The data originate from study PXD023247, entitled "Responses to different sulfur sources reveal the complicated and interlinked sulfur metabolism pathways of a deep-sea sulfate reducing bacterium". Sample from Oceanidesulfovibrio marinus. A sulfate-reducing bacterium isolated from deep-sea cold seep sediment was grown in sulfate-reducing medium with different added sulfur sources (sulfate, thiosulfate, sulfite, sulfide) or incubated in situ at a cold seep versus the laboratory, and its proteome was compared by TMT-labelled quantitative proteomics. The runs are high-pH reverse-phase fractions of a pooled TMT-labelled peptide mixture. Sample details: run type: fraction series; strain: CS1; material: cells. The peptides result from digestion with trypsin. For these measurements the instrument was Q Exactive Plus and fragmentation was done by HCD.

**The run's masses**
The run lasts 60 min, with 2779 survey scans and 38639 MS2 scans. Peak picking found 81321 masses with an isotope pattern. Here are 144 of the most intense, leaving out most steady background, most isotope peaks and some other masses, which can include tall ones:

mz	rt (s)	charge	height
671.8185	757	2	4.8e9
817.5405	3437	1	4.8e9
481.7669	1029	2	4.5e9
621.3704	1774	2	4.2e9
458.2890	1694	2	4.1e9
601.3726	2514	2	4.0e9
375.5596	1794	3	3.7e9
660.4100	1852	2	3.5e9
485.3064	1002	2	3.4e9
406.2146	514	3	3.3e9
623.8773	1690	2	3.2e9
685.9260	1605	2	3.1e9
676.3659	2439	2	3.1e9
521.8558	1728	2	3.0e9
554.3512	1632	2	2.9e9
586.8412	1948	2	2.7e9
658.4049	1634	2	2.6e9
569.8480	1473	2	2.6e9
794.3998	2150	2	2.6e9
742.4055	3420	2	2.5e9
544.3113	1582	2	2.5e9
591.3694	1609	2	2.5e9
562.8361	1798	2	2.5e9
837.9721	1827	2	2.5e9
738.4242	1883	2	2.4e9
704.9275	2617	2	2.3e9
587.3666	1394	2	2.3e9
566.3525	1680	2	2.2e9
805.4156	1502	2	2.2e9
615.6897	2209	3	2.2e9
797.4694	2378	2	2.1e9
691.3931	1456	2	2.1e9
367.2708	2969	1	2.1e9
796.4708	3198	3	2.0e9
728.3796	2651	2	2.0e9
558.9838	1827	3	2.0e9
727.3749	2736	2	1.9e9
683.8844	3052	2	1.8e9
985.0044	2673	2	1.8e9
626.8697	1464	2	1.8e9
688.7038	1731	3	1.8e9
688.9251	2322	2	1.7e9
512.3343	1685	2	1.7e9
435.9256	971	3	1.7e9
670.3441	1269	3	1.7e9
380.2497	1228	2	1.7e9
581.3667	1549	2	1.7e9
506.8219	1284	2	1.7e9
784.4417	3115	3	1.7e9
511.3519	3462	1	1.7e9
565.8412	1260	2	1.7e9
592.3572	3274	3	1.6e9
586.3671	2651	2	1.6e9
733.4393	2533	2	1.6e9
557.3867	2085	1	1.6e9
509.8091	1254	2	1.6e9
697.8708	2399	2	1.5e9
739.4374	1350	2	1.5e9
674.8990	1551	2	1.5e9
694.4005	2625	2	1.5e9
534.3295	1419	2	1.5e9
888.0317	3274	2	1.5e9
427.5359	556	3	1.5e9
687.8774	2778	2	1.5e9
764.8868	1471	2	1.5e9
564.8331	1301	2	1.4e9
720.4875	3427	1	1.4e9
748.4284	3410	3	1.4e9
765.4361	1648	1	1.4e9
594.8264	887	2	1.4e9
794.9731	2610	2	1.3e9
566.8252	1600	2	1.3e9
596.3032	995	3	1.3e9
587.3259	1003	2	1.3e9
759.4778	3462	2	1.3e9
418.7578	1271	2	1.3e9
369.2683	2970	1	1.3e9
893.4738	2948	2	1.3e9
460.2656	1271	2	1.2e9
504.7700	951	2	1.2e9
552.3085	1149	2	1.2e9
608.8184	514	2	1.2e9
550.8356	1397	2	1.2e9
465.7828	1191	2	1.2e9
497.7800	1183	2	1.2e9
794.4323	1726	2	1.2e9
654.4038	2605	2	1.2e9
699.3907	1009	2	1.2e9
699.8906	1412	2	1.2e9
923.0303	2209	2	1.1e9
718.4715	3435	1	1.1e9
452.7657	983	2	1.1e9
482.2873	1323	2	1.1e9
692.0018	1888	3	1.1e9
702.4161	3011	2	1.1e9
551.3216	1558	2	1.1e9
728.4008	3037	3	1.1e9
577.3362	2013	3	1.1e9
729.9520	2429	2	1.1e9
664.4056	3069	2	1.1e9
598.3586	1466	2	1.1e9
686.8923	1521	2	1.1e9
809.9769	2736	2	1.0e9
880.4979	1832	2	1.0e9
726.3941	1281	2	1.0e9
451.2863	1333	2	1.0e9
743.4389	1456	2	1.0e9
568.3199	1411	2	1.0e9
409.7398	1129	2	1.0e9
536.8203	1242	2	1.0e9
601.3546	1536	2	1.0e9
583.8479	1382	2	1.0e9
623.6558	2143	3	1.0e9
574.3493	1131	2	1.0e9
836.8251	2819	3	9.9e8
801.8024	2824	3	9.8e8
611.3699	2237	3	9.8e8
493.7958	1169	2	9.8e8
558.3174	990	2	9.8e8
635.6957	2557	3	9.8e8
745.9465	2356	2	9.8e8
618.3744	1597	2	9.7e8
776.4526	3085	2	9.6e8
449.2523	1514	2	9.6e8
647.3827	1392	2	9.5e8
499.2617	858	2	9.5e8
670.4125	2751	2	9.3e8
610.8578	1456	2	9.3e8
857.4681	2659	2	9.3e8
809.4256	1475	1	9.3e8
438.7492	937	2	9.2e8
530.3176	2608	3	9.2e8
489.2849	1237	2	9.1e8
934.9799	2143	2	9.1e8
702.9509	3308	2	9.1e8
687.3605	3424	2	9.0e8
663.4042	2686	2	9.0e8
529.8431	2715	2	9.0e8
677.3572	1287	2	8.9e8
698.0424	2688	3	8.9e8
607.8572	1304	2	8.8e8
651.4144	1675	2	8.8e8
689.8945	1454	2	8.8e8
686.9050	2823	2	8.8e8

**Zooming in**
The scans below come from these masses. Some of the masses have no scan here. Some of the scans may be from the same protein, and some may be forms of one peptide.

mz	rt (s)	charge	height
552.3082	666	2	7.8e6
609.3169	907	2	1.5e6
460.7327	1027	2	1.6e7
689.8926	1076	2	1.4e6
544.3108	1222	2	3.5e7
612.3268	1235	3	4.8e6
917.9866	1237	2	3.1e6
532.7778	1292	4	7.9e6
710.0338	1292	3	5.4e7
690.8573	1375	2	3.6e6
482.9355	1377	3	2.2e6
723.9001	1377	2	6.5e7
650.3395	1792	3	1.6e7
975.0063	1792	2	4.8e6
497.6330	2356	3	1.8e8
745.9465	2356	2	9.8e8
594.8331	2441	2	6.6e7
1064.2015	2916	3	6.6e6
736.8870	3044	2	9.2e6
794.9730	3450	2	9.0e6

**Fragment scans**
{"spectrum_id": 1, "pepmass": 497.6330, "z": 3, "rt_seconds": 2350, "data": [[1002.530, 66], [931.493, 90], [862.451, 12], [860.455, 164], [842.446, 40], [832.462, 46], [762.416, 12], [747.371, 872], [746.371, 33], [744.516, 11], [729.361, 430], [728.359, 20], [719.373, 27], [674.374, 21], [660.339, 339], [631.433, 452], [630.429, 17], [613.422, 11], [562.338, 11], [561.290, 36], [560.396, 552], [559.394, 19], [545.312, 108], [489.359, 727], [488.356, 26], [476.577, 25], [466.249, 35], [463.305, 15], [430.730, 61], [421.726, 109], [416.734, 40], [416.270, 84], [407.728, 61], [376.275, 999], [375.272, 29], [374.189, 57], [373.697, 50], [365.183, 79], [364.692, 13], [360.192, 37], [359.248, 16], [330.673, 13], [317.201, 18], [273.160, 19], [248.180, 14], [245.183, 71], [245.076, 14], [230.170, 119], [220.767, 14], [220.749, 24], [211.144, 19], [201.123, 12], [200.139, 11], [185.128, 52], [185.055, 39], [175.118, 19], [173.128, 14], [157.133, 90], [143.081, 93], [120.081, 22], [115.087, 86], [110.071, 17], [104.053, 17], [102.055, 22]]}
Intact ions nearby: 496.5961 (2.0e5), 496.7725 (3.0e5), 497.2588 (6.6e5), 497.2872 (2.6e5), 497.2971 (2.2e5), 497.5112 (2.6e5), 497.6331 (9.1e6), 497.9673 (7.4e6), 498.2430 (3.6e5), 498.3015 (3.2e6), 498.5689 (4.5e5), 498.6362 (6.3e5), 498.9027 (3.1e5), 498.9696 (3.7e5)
Interpretation: (tmt)-SVEDSIAALK(tmt) (99%)
Peaks accounted for: {"y1": 376.28, "b5": 747.37, "y2": 489.36, "y3": 560.40, "y4": 631.43, "b5-H2O": 729.36, "b4": 660.34, "b6": 860.46, "whole tag": 230.17, "b3": 545.31, "int(AA)": 143.08, "b7": 931.49, "int(IA-CO)": 157.13, "int(AA-CO)": 115.09, "b2": 416.27, "y2^2+": 245.18, "b8": 1002.53, "int(IA)": 185.13, "a6": 832.46, "b6-H2O": 842.45, "a5": 719.37, "imm. E": 102.06, "b1": 317.20, "y1-NH3": 359.25, "int(SI-CO)": 173.13, "int(ED)": 245.08, "int(SI)": 201.12, "y5": 744.52, "y4-H2O": 613.42}

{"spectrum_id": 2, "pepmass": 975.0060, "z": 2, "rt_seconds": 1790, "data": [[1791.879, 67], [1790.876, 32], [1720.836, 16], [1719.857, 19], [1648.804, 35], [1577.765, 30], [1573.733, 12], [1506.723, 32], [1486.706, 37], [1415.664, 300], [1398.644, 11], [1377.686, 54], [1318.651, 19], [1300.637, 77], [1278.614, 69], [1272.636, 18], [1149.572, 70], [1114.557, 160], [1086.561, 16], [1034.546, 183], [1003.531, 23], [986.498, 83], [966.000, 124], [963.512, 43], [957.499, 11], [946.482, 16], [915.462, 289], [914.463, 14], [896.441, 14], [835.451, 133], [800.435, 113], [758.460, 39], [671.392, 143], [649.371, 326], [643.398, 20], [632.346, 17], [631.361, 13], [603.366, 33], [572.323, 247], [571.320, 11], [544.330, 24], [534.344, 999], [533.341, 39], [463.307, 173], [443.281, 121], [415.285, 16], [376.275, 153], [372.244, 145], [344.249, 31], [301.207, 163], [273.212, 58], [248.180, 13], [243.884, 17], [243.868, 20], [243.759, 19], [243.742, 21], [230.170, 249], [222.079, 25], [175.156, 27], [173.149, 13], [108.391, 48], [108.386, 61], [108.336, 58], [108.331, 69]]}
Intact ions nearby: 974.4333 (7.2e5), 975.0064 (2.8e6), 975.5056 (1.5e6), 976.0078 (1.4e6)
Interpretation: (tmt)-AAAEVEDAQWN(deam)ASK(tmt) (99%)
Peaks accounted for: {"y3": 534.34, "y4": 649.37, "b11": 1415.66, "b7": 915.46, "whole tag": 230.17, "b4": 572.32, "y7": 1034.55, "y2": 463.31, "b1": 301.21, "b9": 1114.56, "y1": 376.28, "b2": 372.24, "b5": 671.39, "y5": 835.45, "precursor-H2O^2+": 966.00, "b3": 443.28, "b6": 800.44, "b8": 986.50, "b10": 1300.64, "y8": 1149.57, "y9": 1278.61, "a1": 273.21, "y10": 1377.69, "y6": 963.51, "b12": 1486.71, "y13": 1648.80, "y11": 1506.72, "a2": 344.25, "y12": 1577.77, "a4": 544.33, "a5": 643.40, "a10": 1272.64, "y4-NH3": 632.35, "y6-NH3": 946.48, "a9": 1086.56, "a3": 415.29, "y4-H2O": 631.36, "b13": 1573.73, "b11-NH3": 1398.64}

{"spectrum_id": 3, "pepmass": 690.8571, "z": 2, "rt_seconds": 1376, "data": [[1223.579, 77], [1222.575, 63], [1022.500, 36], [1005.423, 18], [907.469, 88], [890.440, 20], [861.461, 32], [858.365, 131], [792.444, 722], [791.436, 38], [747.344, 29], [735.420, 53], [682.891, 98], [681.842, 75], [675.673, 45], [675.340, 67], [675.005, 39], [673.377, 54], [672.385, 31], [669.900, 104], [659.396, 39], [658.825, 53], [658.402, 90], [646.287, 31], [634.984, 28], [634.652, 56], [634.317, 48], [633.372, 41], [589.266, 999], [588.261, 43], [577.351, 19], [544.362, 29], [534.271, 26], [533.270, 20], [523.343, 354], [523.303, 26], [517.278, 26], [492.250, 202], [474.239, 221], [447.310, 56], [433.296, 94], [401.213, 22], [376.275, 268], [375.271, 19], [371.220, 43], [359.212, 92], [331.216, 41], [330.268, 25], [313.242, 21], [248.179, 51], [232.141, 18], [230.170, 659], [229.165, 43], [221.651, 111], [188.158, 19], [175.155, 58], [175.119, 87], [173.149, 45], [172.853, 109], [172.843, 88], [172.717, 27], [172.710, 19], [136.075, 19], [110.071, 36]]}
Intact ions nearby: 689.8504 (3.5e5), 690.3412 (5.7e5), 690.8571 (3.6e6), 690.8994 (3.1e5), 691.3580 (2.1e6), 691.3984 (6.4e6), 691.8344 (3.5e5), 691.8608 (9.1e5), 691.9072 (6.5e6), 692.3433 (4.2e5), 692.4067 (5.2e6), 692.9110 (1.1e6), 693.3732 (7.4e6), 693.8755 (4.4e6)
Interpretation: (tmt)-EDN(deam)GPDFK(tmt) (99%)
Peaks accounted for: {"b3": 589.27, "y5": 792.44, "whole tag": 230.17, "y2": 523.34, "y1": 376.28, "b2": 474.24, "b6": 858.37, "b1": 359.21, "y6": 907.47, "y4": 735.42, "a1": 331.22, "y7": 1022.50, "b4": 646.29, "y6-NH3": 890.44}

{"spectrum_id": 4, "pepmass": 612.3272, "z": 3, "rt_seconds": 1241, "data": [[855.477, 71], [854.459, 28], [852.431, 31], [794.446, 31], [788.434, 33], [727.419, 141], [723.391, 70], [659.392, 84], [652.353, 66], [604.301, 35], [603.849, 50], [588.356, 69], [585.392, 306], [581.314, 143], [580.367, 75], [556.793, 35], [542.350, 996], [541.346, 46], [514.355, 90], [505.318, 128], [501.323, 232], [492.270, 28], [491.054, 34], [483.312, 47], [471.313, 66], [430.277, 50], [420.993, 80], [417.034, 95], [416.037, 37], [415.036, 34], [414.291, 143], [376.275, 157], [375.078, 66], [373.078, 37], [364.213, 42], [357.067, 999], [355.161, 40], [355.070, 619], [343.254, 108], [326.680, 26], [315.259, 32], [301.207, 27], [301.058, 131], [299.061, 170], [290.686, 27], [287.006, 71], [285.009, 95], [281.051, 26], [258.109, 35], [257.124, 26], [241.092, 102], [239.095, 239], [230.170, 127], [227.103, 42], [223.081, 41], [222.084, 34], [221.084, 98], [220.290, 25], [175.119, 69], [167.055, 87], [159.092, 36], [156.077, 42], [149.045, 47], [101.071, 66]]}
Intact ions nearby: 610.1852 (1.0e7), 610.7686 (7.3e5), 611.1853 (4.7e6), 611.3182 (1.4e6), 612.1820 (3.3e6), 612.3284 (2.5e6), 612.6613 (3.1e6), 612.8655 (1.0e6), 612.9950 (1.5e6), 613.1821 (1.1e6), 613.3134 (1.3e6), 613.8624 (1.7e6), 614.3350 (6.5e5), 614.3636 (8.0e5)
Interpretation: (tmt)-ALSPEQQEAM(ox)EK(tmt) (99%)
Peaks accounted for: {"b3": 501.32, "y1": 376.28, "b2": 414.29, "b5": 727.42, "y2": 505.32, "whole tag": 230.17, "y4-CH4SO": 659.39, "b4-H2O": 580.37, "b6": 855.48, "y4": 723.39, "y3-CH4SO": 588.36, "imm. Q": 101.07, "y3": 652.35, "b3-H2O": 483.31, "y5-CH4SO": 788.43, "y5": 852.43, "b1": 301.21, "y3^2+": 326.68}

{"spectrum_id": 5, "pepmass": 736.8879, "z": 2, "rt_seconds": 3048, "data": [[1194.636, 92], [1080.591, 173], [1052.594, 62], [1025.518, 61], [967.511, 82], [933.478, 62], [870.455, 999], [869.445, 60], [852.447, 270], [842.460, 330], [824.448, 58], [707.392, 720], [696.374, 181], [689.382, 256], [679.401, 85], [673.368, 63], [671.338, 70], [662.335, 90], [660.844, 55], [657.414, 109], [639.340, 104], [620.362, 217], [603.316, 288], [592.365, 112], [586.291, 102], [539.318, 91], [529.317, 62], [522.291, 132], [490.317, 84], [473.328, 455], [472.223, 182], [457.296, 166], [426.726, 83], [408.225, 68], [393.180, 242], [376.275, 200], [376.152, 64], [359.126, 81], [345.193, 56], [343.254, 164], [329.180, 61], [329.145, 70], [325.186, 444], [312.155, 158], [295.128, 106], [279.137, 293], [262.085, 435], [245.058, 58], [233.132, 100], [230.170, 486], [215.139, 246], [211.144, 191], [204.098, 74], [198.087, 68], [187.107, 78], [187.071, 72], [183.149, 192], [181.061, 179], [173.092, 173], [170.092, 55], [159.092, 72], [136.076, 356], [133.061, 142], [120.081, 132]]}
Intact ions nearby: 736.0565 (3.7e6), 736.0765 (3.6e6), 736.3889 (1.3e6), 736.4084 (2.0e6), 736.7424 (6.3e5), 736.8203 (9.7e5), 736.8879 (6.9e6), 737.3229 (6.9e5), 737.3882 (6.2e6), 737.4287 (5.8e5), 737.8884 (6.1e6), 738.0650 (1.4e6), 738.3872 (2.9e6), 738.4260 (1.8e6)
Interpretation: (tmt)-LNYSYPLNM(ox)L (99%)
Peaks accounted for: {"b5": 870.46, "b4": 707.39, "whole tag": 230.17, "int(PLN)": 325.19, "int(NM(ox))": 262.09, "imm. Y": 136.08, "a5": 842.46, "y2": 279.14, "y5": 603.32, "b5-H2O": 852.45, "b4-H2O": 689.38, "y2-CH4SO": 215.14, "y3": 393.18, "b3": 620.36, "int(PL-CO)": 183.15, "int(PL)": 211.14, "int(PLNM(ox))": 472.22, "b7": 1080.59, "b2": 457.30, "b1": 343.25, "a3": 592.37, "y5-NH3": 586.29, "b8": 1194.64, "y5-CH4SO": 539.32, "a4": 679.40, "b6": 967.51, "y3-NH3": 376.15, "a7": 1052.59, "y3-CH4SO": 329.18}

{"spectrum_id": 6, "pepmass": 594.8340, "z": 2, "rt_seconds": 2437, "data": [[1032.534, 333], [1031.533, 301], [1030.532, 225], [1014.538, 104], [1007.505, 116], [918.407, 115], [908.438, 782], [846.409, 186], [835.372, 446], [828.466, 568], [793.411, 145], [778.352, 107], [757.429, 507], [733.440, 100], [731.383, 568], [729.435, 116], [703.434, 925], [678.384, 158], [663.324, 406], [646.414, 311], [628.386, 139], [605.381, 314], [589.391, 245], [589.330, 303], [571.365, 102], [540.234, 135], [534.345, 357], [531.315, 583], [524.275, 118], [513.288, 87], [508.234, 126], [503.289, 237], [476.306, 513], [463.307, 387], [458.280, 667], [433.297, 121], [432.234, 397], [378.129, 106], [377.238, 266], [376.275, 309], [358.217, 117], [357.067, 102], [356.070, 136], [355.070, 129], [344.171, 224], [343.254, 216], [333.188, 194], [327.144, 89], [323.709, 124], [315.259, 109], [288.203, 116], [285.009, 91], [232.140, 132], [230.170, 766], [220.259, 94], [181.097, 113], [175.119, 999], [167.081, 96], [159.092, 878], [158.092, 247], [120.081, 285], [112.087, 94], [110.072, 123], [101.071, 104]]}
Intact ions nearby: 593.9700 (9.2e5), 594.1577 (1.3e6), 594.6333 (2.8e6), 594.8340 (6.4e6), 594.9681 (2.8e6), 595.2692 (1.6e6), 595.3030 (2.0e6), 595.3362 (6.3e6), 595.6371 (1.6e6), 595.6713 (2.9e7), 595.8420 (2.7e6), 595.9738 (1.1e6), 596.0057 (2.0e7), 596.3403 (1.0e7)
Interpretation: (tmt)-LDLGEAWR (99%)
Peaks accounted for: {"y1": 175.12, "imm. W": 159.09, "whole tag": 230.17, "b2": 458.28, "y6": 731.38, "b6": 828.47, "b5": 757.43, "y3": 432.23, "y1-NH3": 158.09, "y2-NH3": 344.17, "b1": 343.25, "y7": 846.41, "b4": 628.39, "a5": 729.44, "a1": 315.26, "b7": 1014.54, "b3": 571.37, "imm. R-NH3": 112.09}
Probable second peptide in the scan: (tmt)-FVIGGPM(ox)GDC(cam)GLTGR, 3+, precursor 594.63. Ions: y2 232.14, y3 333.19, b2 476.31, b3 589.39, b4 646.41, y6 663.32, b5 703.43, y7 778.35, y8 835.37

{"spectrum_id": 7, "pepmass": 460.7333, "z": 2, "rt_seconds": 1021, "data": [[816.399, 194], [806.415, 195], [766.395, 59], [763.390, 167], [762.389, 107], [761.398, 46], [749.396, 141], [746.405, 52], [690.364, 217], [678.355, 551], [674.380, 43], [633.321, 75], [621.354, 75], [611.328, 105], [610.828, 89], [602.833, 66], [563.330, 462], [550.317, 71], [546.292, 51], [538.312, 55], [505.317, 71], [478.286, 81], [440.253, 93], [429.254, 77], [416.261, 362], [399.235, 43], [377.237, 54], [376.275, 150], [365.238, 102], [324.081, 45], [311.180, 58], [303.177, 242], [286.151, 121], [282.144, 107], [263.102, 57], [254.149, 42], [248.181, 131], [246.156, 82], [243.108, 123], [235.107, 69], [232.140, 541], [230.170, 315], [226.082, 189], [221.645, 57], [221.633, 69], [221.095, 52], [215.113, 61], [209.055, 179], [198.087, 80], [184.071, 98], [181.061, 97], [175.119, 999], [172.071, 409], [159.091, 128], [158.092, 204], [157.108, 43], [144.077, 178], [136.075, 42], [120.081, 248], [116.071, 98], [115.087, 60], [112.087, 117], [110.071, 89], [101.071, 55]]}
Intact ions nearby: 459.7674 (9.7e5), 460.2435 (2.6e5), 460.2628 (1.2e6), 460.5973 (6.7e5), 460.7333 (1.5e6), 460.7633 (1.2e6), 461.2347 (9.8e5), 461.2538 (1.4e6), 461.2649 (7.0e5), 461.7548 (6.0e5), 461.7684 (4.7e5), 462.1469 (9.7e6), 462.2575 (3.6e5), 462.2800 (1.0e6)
Interpretation: NGADFLQR (99%)
Peaks accounted for: {"y1": 175.12, "y5": 678.36, "y4": 563.33, "b2": 172.07, "y3": 416.26, "imm. F": 120.08, "y2": 303.18, "y1-NH3": 158.09, "y7": 806.42, "b3-NH3": 226.08, "a2": 144.08, "y6": 749.40, "b3": 243.11, "y2-NH3": 286.15, "imm. R-NH3": 112.09, "int(DF-CO)": 235.11, "a3": 215.11, "int(DF)": 263.10, "imm. Q": 101.07, "y3-NH3": 399.24, "y1-H2O": 157.11}

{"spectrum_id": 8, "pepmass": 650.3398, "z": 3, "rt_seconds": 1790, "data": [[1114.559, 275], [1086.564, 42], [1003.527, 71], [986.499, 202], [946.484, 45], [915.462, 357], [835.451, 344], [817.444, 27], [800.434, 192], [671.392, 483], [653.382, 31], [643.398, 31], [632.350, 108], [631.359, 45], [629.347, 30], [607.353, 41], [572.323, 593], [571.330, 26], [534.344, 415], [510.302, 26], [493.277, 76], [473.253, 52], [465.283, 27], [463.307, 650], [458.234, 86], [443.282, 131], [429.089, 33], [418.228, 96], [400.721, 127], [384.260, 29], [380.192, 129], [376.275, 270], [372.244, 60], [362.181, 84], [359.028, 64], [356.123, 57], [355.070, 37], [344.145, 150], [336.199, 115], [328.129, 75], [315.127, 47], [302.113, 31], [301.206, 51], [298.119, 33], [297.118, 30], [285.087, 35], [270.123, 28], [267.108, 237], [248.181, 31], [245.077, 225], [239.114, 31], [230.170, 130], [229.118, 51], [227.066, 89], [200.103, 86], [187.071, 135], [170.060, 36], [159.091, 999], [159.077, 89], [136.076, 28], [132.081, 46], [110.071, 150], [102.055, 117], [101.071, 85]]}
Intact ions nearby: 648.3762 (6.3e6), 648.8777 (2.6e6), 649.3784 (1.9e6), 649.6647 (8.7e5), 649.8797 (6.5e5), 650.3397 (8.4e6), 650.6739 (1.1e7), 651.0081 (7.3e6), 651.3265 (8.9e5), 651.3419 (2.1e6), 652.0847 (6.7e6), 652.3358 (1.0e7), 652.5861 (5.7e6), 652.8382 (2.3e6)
Same neutral mass as scan 2, at another charge and at about the same time. The peaks in common include that scan's b6, b7, b8, b9, y1, y2, y3 and y5.
Interpretation: (tmt)-AAAEVEDAQWN(deam)ASK(tmt) (90%)
Peaks accounted for: {"imm. W": 159.09, "y2": 463.31, "b4": 572.32, "b5": 671.39, "y3": 534.34, "b7": 915.46, "y5": 835.45, "b9": 1114.56, "y1": 376.28, "int(ED)": 245.08, "b8": 986.50, "b6": 800.43, "int(VED)": 344.15, "int(DA)": 187.07, "b3": 443.28, "whole tag": 230.17, "imm. E": 102.06, "y4-NH3": 632.35, "y5^2+": 418.23, "int(AS)": 159.08, "int(ED-H2O)": 227.07, "int(AQ)": 200.10, "imm. Q": 101.07, "b2": 372.24, "y6-H2O^2+": 473.25, "b1": 301.21, "int(EV)": 229.12, "int(DAQ)": 315.13, "y6-NH3": 946.48, "y4-H2O": 631.36, "a9": 1086.56, "b5-H2O": 653.38, "a5": 643.40, "int(WN(deam))": 302.11, "y5-H2O": 817.44}

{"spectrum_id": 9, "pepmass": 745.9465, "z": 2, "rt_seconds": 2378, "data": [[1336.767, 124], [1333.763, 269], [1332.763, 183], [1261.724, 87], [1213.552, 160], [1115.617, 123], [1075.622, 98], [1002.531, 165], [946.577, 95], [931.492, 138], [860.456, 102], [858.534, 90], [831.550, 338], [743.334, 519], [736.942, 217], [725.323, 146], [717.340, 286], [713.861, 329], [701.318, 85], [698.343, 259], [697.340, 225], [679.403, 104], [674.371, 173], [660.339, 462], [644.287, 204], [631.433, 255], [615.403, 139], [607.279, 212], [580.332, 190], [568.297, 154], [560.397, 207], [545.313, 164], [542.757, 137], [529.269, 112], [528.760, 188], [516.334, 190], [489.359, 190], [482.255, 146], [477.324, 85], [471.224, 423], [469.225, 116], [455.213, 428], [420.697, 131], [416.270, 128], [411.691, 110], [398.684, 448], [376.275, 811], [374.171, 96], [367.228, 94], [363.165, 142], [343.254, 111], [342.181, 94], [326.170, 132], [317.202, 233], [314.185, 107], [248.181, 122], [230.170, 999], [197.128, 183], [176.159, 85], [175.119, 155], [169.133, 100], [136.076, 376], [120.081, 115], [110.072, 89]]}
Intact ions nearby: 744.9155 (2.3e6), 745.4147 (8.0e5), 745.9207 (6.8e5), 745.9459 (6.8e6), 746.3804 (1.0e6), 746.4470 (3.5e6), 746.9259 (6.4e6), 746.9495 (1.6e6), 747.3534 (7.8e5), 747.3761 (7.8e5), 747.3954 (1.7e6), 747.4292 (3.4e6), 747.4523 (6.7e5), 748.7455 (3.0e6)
Same neutral mass as scan 1, in a different charge state and at about the same time. Recurring here: scan 1's b4, b6, b7, b8, y1, y2, y3 and y4.
Interpretation: (tmt)-SVEDSIAALK(tmt) (99%)
Peaks accounted for: {"whole tag": 230.17, "y1": 376.28, "b4": 660.34, "y6": 831.55, "y4": 631.43, "b1": 317.20, "precursor-H2O^2+": 736.94, "y3": 560.40, "y2": 489.36, "b8": 1002.53, "b3": 545.31, "b7": 931.49, "b2": 416.27, "b9": 1115.62, "b6": 860.46, "y8": 1075.62, "y7": 946.58}

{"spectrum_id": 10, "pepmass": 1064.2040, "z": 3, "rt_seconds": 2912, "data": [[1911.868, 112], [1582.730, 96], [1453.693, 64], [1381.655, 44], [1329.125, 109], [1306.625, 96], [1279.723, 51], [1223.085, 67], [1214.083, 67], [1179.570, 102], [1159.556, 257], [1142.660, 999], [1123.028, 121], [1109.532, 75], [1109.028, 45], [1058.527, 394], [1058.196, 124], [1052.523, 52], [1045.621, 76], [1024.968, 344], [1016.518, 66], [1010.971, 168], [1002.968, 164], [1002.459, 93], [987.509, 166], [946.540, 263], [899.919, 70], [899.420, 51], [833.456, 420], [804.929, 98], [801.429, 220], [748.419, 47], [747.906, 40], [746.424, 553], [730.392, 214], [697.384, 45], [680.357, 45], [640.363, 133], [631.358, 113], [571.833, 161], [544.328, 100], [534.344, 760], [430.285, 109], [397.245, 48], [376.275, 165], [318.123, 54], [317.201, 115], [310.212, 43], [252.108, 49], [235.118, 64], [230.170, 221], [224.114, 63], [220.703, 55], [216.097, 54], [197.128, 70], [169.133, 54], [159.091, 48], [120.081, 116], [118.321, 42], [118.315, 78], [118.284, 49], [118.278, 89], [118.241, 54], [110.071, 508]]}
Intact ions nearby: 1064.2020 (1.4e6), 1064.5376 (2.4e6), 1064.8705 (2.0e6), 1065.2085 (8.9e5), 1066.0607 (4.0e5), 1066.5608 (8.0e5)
Interpretation: unidentified

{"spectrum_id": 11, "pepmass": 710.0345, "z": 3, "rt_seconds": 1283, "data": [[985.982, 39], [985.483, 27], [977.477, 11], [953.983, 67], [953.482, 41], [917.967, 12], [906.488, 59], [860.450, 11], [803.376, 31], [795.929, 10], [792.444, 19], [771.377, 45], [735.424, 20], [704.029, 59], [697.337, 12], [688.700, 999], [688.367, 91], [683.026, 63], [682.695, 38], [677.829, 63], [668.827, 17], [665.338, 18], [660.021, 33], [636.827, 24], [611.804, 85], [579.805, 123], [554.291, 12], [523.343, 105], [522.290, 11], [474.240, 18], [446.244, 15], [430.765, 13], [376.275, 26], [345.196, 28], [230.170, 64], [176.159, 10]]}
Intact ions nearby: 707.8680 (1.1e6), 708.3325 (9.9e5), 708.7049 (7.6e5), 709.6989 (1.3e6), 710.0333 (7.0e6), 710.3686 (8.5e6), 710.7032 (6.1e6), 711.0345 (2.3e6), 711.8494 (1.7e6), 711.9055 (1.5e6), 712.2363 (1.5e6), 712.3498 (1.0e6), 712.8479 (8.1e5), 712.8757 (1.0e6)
Relative to scan 3, the neutral mass is about 747.38 Da heavier. Shared peaks include scan 3's y1, y2, y4 and y5.
Interpretation: (tmt)-DEM(ox)K(tmt)EDNGPDFK(tmt) (99%)
Peaks accounted for: {"precursor-CH4SO^3+": 688.70, "y2": 523.34, "b6^2+": 611.80, "whole tag": 230.17, "precursor-H2O^3+": 704.03, "y6": 906.49, "b10^2+": 803.38, "b1": 345.20, "y1": 376.28, "y4": 735.42, "y5": 792.44, "b2": 474.24, "b7^2+": 668.83, "a2": 446.24, "b8^2+": 697.34, "b5^2+": 554.29}

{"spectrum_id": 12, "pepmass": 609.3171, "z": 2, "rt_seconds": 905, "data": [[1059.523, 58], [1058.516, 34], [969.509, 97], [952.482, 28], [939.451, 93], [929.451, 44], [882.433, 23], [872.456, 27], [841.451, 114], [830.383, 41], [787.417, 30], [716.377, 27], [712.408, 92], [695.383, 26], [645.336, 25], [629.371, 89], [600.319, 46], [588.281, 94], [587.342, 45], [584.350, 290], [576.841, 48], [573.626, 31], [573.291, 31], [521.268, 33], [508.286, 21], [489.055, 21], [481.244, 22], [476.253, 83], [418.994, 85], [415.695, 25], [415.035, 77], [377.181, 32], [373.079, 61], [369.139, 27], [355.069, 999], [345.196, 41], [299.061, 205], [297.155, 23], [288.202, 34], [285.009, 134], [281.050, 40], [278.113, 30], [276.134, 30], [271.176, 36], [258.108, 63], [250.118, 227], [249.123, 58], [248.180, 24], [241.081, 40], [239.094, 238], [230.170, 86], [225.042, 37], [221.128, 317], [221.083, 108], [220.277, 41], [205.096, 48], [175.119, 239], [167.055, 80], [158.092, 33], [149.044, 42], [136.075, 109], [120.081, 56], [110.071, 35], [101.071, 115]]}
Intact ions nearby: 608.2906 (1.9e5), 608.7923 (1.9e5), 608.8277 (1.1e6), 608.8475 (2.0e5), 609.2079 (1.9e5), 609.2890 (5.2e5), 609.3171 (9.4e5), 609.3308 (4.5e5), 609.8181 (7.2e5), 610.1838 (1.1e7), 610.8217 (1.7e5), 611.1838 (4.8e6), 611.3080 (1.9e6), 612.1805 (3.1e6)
Interpretation: TFQEQPAQLR (99%)
Peaks accounted for: {"a2": 221.13, "y5": 584.35, "y1": 175.12, "imm. Q": 101.07, "y7": 841.45, "y8": 969.51, "y6": 712.41, "y8-H2O^2+": 476.25, "b2": 249.12, "imm. F": 120.08, "y2-NH3": 271.18, "y2": 288.20, "y1-NH3": 158.09, "b3": 377.18, "y8-NH3": 952.48, "y6-NH3": 695.38, "int(QPA)": 297.16}

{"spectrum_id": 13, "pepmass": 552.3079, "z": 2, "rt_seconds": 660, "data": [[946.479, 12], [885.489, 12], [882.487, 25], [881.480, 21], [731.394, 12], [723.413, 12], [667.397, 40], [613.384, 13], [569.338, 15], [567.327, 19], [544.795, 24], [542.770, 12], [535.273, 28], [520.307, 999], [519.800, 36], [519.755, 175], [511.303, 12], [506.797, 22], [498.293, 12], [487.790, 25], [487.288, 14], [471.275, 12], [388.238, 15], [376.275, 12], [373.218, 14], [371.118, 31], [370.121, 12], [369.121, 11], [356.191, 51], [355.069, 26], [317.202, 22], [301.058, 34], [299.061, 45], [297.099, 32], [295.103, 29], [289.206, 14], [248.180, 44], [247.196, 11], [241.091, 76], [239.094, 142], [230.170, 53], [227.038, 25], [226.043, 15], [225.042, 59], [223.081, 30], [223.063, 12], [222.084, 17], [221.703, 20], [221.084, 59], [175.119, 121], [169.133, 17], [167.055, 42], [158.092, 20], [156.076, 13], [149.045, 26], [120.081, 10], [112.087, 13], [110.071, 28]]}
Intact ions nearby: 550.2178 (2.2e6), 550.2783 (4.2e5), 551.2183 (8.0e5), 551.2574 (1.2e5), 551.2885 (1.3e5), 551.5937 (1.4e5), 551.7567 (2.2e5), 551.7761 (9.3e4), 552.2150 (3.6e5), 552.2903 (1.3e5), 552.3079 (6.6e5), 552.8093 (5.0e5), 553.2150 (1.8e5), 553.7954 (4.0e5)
Interpretation: (tmt)-SAM(ox)PVPTR (90%)
Peaks accounted for: {"precursor-CH4SO^2+": 520.31, "y1": 175.12, "whole tag": 230.17, "y3-NH3": 356.19, "b5-CH4SO": 667.40, "b3": 535.27, "b1": 317.20, "y1-NH3": 158.09, "b2": 388.24, "y5": 569.34, "a1": 289.21, "y3": 373.22, "imm. R-NH3": 112.09, "y7-CH4SO": 723.41, "b5": 731.39, "b3-CH4SO": 471.28}

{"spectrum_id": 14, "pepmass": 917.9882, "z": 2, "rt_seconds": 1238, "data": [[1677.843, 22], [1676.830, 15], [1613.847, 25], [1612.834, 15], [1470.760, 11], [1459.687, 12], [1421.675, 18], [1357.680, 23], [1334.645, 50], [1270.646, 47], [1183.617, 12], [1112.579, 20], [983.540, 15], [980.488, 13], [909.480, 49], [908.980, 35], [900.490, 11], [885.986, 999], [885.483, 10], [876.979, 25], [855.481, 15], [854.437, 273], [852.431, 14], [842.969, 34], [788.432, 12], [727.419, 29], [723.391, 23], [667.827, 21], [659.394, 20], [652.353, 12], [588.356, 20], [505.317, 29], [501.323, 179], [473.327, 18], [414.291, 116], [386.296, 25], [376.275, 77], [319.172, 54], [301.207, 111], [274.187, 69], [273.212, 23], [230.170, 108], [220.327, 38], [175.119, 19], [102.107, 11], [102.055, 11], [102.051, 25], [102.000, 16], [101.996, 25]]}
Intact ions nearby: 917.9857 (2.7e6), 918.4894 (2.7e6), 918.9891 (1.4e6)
Same neutral mass as scan 4, at another charge and at about the same time. Shared peaks include scan 4's b3, b5, b6, y1, y2, y3, y4 and y5.
Interpretation: (tmt)-ALSPEQQEAM(ox)EK(tmt) (99%)
Peaks accounted for: {"precursor-CH4SO^2+": 885.99, "b3": 501.32, "b2": 414.29, "b1": 301.21, "whole tag": 230.17, "y1": 376.28, "y9": 1334.65, "precursor-H2O^2+ isotope": 909.48, "y9-CH4SO": 1270.65, "precursor-H2O^2+": 908.98, "b5": 727.42, "y2": 505.32, "a2": 386.30, "a1": 273.21, "y4": 723.39, "y10-CH4SO": 1357.68, "y9^2+": 667.83, "b8": 1112.58, "y4-CH4SO": 659.39, "y3-CH4SO": 588.36, "y10": 1421.68, "a3": 473.33, "b6": 855.48, "b7": 983.54, "y5": 852.43, "y6": 980.49, "b9": 1183.62, "y5-CH4SO": 788.43, "y3": 652.35, "b11": 1459.69, "imm. E": 102.06, "y11-CH4SO": 1470.76}

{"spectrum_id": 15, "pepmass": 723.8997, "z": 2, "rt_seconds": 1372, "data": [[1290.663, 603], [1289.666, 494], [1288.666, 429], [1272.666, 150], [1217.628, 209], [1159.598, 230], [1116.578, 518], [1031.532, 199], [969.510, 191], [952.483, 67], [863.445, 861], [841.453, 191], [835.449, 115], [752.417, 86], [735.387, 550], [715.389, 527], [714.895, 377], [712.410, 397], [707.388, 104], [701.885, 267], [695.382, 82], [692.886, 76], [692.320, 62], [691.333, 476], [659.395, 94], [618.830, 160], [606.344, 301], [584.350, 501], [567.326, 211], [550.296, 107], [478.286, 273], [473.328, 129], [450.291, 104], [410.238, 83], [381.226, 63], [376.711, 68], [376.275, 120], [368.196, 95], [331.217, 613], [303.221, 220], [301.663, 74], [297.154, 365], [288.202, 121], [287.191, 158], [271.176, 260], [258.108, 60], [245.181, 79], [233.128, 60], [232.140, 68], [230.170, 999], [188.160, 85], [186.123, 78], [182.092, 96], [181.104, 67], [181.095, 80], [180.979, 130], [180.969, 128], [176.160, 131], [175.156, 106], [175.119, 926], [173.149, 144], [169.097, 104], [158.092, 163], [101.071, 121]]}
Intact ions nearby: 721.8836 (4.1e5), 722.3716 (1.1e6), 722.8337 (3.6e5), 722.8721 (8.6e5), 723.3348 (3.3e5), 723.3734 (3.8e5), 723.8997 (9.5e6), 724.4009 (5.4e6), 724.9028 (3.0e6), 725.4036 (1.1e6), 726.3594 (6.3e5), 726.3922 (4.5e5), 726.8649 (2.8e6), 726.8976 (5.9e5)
Compared with scan 12, this peptide measures about 229.17 Da heavier. Shared peaks include that scan's y1, y2, y5, y6, y7 and y8. Moved by the same mass: that scan's b2 to 478.29, b3 to 606.34.
Interpretation: (tmt)-TFQEQPAQLR (99%)
Peaks accounted for: {"whole tag": 230.17, "y1": 175.12, "b5": 863.45, "b1": 331.22, "b4": 735.39, "precursor-NH3^2+": 715.39, "y9": 1116.58, "y5": 584.35, "y6": 712.41, "precursor-H2O^2+": 714.90, "int(QPA)": 297.15, "b3": 606.34, "b2": 478.29, "y2-NH3": 271.18, "b8": 1159.60, "a1": 303.22, "y5-NH3": 567.33, "b7": 1031.53, "y8": 969.51, "y7": 841.45, "y1-NH3": 158.09, "b9": 1272.67, "y2": 288.20, "imm. Q": 101.07, "a5": 835.45, "int(PA)": 169.10, "a4": 707.39, "a2": 450.29, "int(PAQL)": 410.24, "y6-NH3": 695.38, "y8-NH3": 952.48, "int(QE)": 258.11}

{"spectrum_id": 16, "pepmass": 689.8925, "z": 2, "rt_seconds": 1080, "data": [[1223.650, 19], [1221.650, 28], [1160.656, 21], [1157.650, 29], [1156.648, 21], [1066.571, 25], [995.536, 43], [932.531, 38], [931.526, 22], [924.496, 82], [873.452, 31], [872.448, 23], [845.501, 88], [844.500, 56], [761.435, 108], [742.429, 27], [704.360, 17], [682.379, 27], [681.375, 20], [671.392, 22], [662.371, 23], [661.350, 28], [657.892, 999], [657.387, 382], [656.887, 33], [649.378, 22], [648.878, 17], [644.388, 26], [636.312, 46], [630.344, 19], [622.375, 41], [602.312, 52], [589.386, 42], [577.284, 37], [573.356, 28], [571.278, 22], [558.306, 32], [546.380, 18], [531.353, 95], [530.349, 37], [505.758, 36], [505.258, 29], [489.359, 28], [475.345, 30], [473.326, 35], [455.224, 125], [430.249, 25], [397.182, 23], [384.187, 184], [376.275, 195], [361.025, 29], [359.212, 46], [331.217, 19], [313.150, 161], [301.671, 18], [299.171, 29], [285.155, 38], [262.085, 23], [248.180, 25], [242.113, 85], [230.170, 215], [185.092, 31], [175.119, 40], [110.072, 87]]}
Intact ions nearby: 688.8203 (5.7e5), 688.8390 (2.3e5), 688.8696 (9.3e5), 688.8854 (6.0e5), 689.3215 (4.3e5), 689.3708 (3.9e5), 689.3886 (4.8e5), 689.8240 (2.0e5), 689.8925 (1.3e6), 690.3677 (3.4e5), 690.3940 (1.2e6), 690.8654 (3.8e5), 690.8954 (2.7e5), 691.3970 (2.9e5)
Interpretation: (tmt)-EAQLAM(ox)NK(tmt) (90%)
Peaks accounted for: {"precursor-CH4SO^2+": 657.89, "whole tag": 230.17, "y1": 376.28, "b1": 359.21, "b3": 558.31, "y3-CH4SO": 573.36, "b5": 742.43, "y4-CH4SO": 644.39, "b2": 430.25, "b4": 671.39, "precursor-NH3^2+": 681.38, "a1": 331.22}

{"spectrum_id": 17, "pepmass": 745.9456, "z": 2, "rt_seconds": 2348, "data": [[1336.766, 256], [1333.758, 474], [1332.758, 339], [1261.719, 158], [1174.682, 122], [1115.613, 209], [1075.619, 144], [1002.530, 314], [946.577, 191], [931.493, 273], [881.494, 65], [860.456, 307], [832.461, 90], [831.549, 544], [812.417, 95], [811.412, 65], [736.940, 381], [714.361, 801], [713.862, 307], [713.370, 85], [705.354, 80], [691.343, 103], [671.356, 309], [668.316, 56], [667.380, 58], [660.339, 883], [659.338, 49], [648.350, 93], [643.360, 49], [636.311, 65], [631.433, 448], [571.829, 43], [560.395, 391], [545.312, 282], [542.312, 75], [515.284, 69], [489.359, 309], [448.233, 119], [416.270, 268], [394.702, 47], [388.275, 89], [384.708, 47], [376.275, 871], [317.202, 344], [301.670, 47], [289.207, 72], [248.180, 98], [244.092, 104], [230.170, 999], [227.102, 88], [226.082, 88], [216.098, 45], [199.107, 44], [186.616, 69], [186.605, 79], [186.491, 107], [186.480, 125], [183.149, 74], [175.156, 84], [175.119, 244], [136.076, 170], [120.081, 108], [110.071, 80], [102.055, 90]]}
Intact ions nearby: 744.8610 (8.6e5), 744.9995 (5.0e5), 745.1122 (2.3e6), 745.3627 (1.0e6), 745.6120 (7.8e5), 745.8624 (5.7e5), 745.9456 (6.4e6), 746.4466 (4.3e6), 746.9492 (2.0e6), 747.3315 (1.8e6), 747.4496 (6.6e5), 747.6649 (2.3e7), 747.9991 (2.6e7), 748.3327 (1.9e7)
Same neutral mass as scan 1, in a different charge state and at about the same time. Shared peaks include scan 1's b4, b6, b7, b8, y1, y2, y3 and y4.
Interpretation: (tmt)-SVEDSIAALK(tmt) (99%)
Peaks accounted for: {"whole tag": 230.17, "b4": 660.34, "y1": 376.28, "y6": 831.55, "y4": 631.43, "y3": 560.40, "precursor-H2O^2+": 736.94, "b1": 317.20, "b8": 1002.53, "y2": 489.36, "b6": 860.46, "b3": 545.31, "b7": 931.49, "b2": 416.27, "b9": 1115.61, "y7": 946.58, "y8": 1075.62, "y9": 1174.68, "imm. E": 102.06, "a6": 832.46, "a2": 388.28, "a1": 289.21}

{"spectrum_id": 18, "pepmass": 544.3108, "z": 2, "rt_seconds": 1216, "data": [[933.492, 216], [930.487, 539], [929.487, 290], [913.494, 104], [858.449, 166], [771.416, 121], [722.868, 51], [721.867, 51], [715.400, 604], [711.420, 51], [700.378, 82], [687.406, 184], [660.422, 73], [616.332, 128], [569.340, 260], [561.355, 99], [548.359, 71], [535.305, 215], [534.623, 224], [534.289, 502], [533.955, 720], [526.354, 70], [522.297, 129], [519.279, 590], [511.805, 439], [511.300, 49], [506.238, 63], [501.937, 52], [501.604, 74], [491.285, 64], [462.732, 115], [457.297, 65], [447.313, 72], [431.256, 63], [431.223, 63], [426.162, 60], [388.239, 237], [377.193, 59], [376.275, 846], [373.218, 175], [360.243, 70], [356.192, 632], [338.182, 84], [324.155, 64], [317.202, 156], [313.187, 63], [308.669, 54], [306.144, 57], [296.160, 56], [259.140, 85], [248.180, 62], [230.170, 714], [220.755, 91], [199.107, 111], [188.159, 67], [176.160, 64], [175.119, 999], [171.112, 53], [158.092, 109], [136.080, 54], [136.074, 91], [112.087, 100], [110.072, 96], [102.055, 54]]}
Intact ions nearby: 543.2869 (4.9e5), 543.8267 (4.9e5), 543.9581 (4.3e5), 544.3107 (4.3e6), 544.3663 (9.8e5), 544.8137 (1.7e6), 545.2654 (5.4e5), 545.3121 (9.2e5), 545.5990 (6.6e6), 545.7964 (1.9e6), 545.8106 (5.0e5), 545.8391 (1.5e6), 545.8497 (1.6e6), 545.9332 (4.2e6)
Against scan 13, this peptide measures about 15.99 Da lighter. The peaks in common include that scan's b1, b2, y1, y3 and y5. Shifted by that mass: scan 13's b3 to 519.28, b5 to 715.40.
Interpretation: (tmt)-SAMPVPTR (99%)
Peaks accounted for: {"y1": 175.12, "whole tag": 230.17, "y3-NH3": 356.19, "b5": 715.40, "b3": 519.28, "y5": 569.34, "b2": 388.24, "precursor-H2O^2+": 535.31, "a5": 687.41, "y3": 373.22, "b1": 317.20, "b4": 616.33, "y7": 771.42, "y1-NH3": 158.09, "b7": 913.49, "imm. R-NH3": 112.09, "y2-NH3": 259.14, "y6": 700.38, "a2": 360.24, "a3": 491.29}

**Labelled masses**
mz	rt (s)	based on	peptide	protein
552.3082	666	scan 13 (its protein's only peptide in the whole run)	(tmt)-SAM(ox)PVPTR	Outer membrane protein beta-barrel domain-containing protein (A0A6P1ZMB0) (rests on one peptide)
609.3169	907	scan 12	TFQEQPAQLR	mqnA
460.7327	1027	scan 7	NGADFLQR	ABC transporter substrate-binding protein (A0A6P1ZEA1)
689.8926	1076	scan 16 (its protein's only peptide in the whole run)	(tmt)-EAQLAM(ox)NK(tmt)	Uncharacterized protein (A0A6P1ZGU1) (rests on one peptide)
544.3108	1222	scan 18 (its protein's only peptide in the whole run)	(tmt)-SAMPVPTR	Outer membrane protein beta-barrel domain-containing protein (A0A6P1ZMB0) (rests on one peptide)
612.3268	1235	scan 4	(tmt)-ALSPEQQEAM(ox)EK(tmt)	ABC transporter substrate-binding protein (A0A6P1ZEA1)
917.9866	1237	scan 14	(tmt)-ALSPEQQEAM(ox)EK(tmt)	ABC transporter substrate-binding protein (A0A6P1ZEA1)
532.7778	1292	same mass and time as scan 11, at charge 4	(tmt)-DEM(ox)K(tmt)EDNGPDFK(tmt)	ABC transporter substrate-binding protein (A0A6P1ZEA1)
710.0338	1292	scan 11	(tmt)-DEM(ox)K(tmt)EDNGPDFK(tmt)	ABC transporter substrate-binding protein (A0A6P1ZEA1)
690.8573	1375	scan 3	(tmt)-EDN(deam)GPDFK(tmt)	ABC transporter substrate-binding protein (A0A6P1ZEA1)
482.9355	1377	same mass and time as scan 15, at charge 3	(tmt)-TFQEQPAQLR	mqnA
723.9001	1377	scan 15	(tmt)-TFQEQPAQLR	mqnA
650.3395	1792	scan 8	(tmt)-AAAEVEDAQWN(deam)ASK(tmt)	ABC transporter substrate-binding protein (A0A6P1ZEA1)
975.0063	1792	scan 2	(tmt)-AAAEVEDAQWN(deam)ASK(tmt)	ABC transporter substrate-binding protein (A0A6P1ZEA1)
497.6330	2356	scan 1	(tmt)-SVEDSIAALK(tmt)	ABC transporter substrate-binding protein (A0A6P1ZEA1)
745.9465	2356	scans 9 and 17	(tmt)-SVEDSIAALK(tmt)	ABC transporter substrate-binding protein (A0A6P1ZEA1)
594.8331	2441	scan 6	(tmt)-LDLGEAWR	mqnA
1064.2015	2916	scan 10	unknown	-
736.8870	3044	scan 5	(tmt)-LNYSYPLNM(ox)L	ABC transporter substrate-binding protein (A0A6P1ZEA1)
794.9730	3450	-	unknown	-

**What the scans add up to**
- Scans 1, 2, 3, 4, 5, 7, 8, 9, 11, 14 and 17: 7 peptides of ABC transporter substrate-binding protein (DQK91_16210, A0A6P1ZEA1). These scans cover residues 171-178, 225-234, 243-268, 270-279 and 305-316 of its 327 residues.
- Scans 6, 12 and 15: 2 peptides of Chorismate dehydratase (mqnA, A0ABX6NH79). These scans cover residues 178-185 and 203-212 of its 290 residues.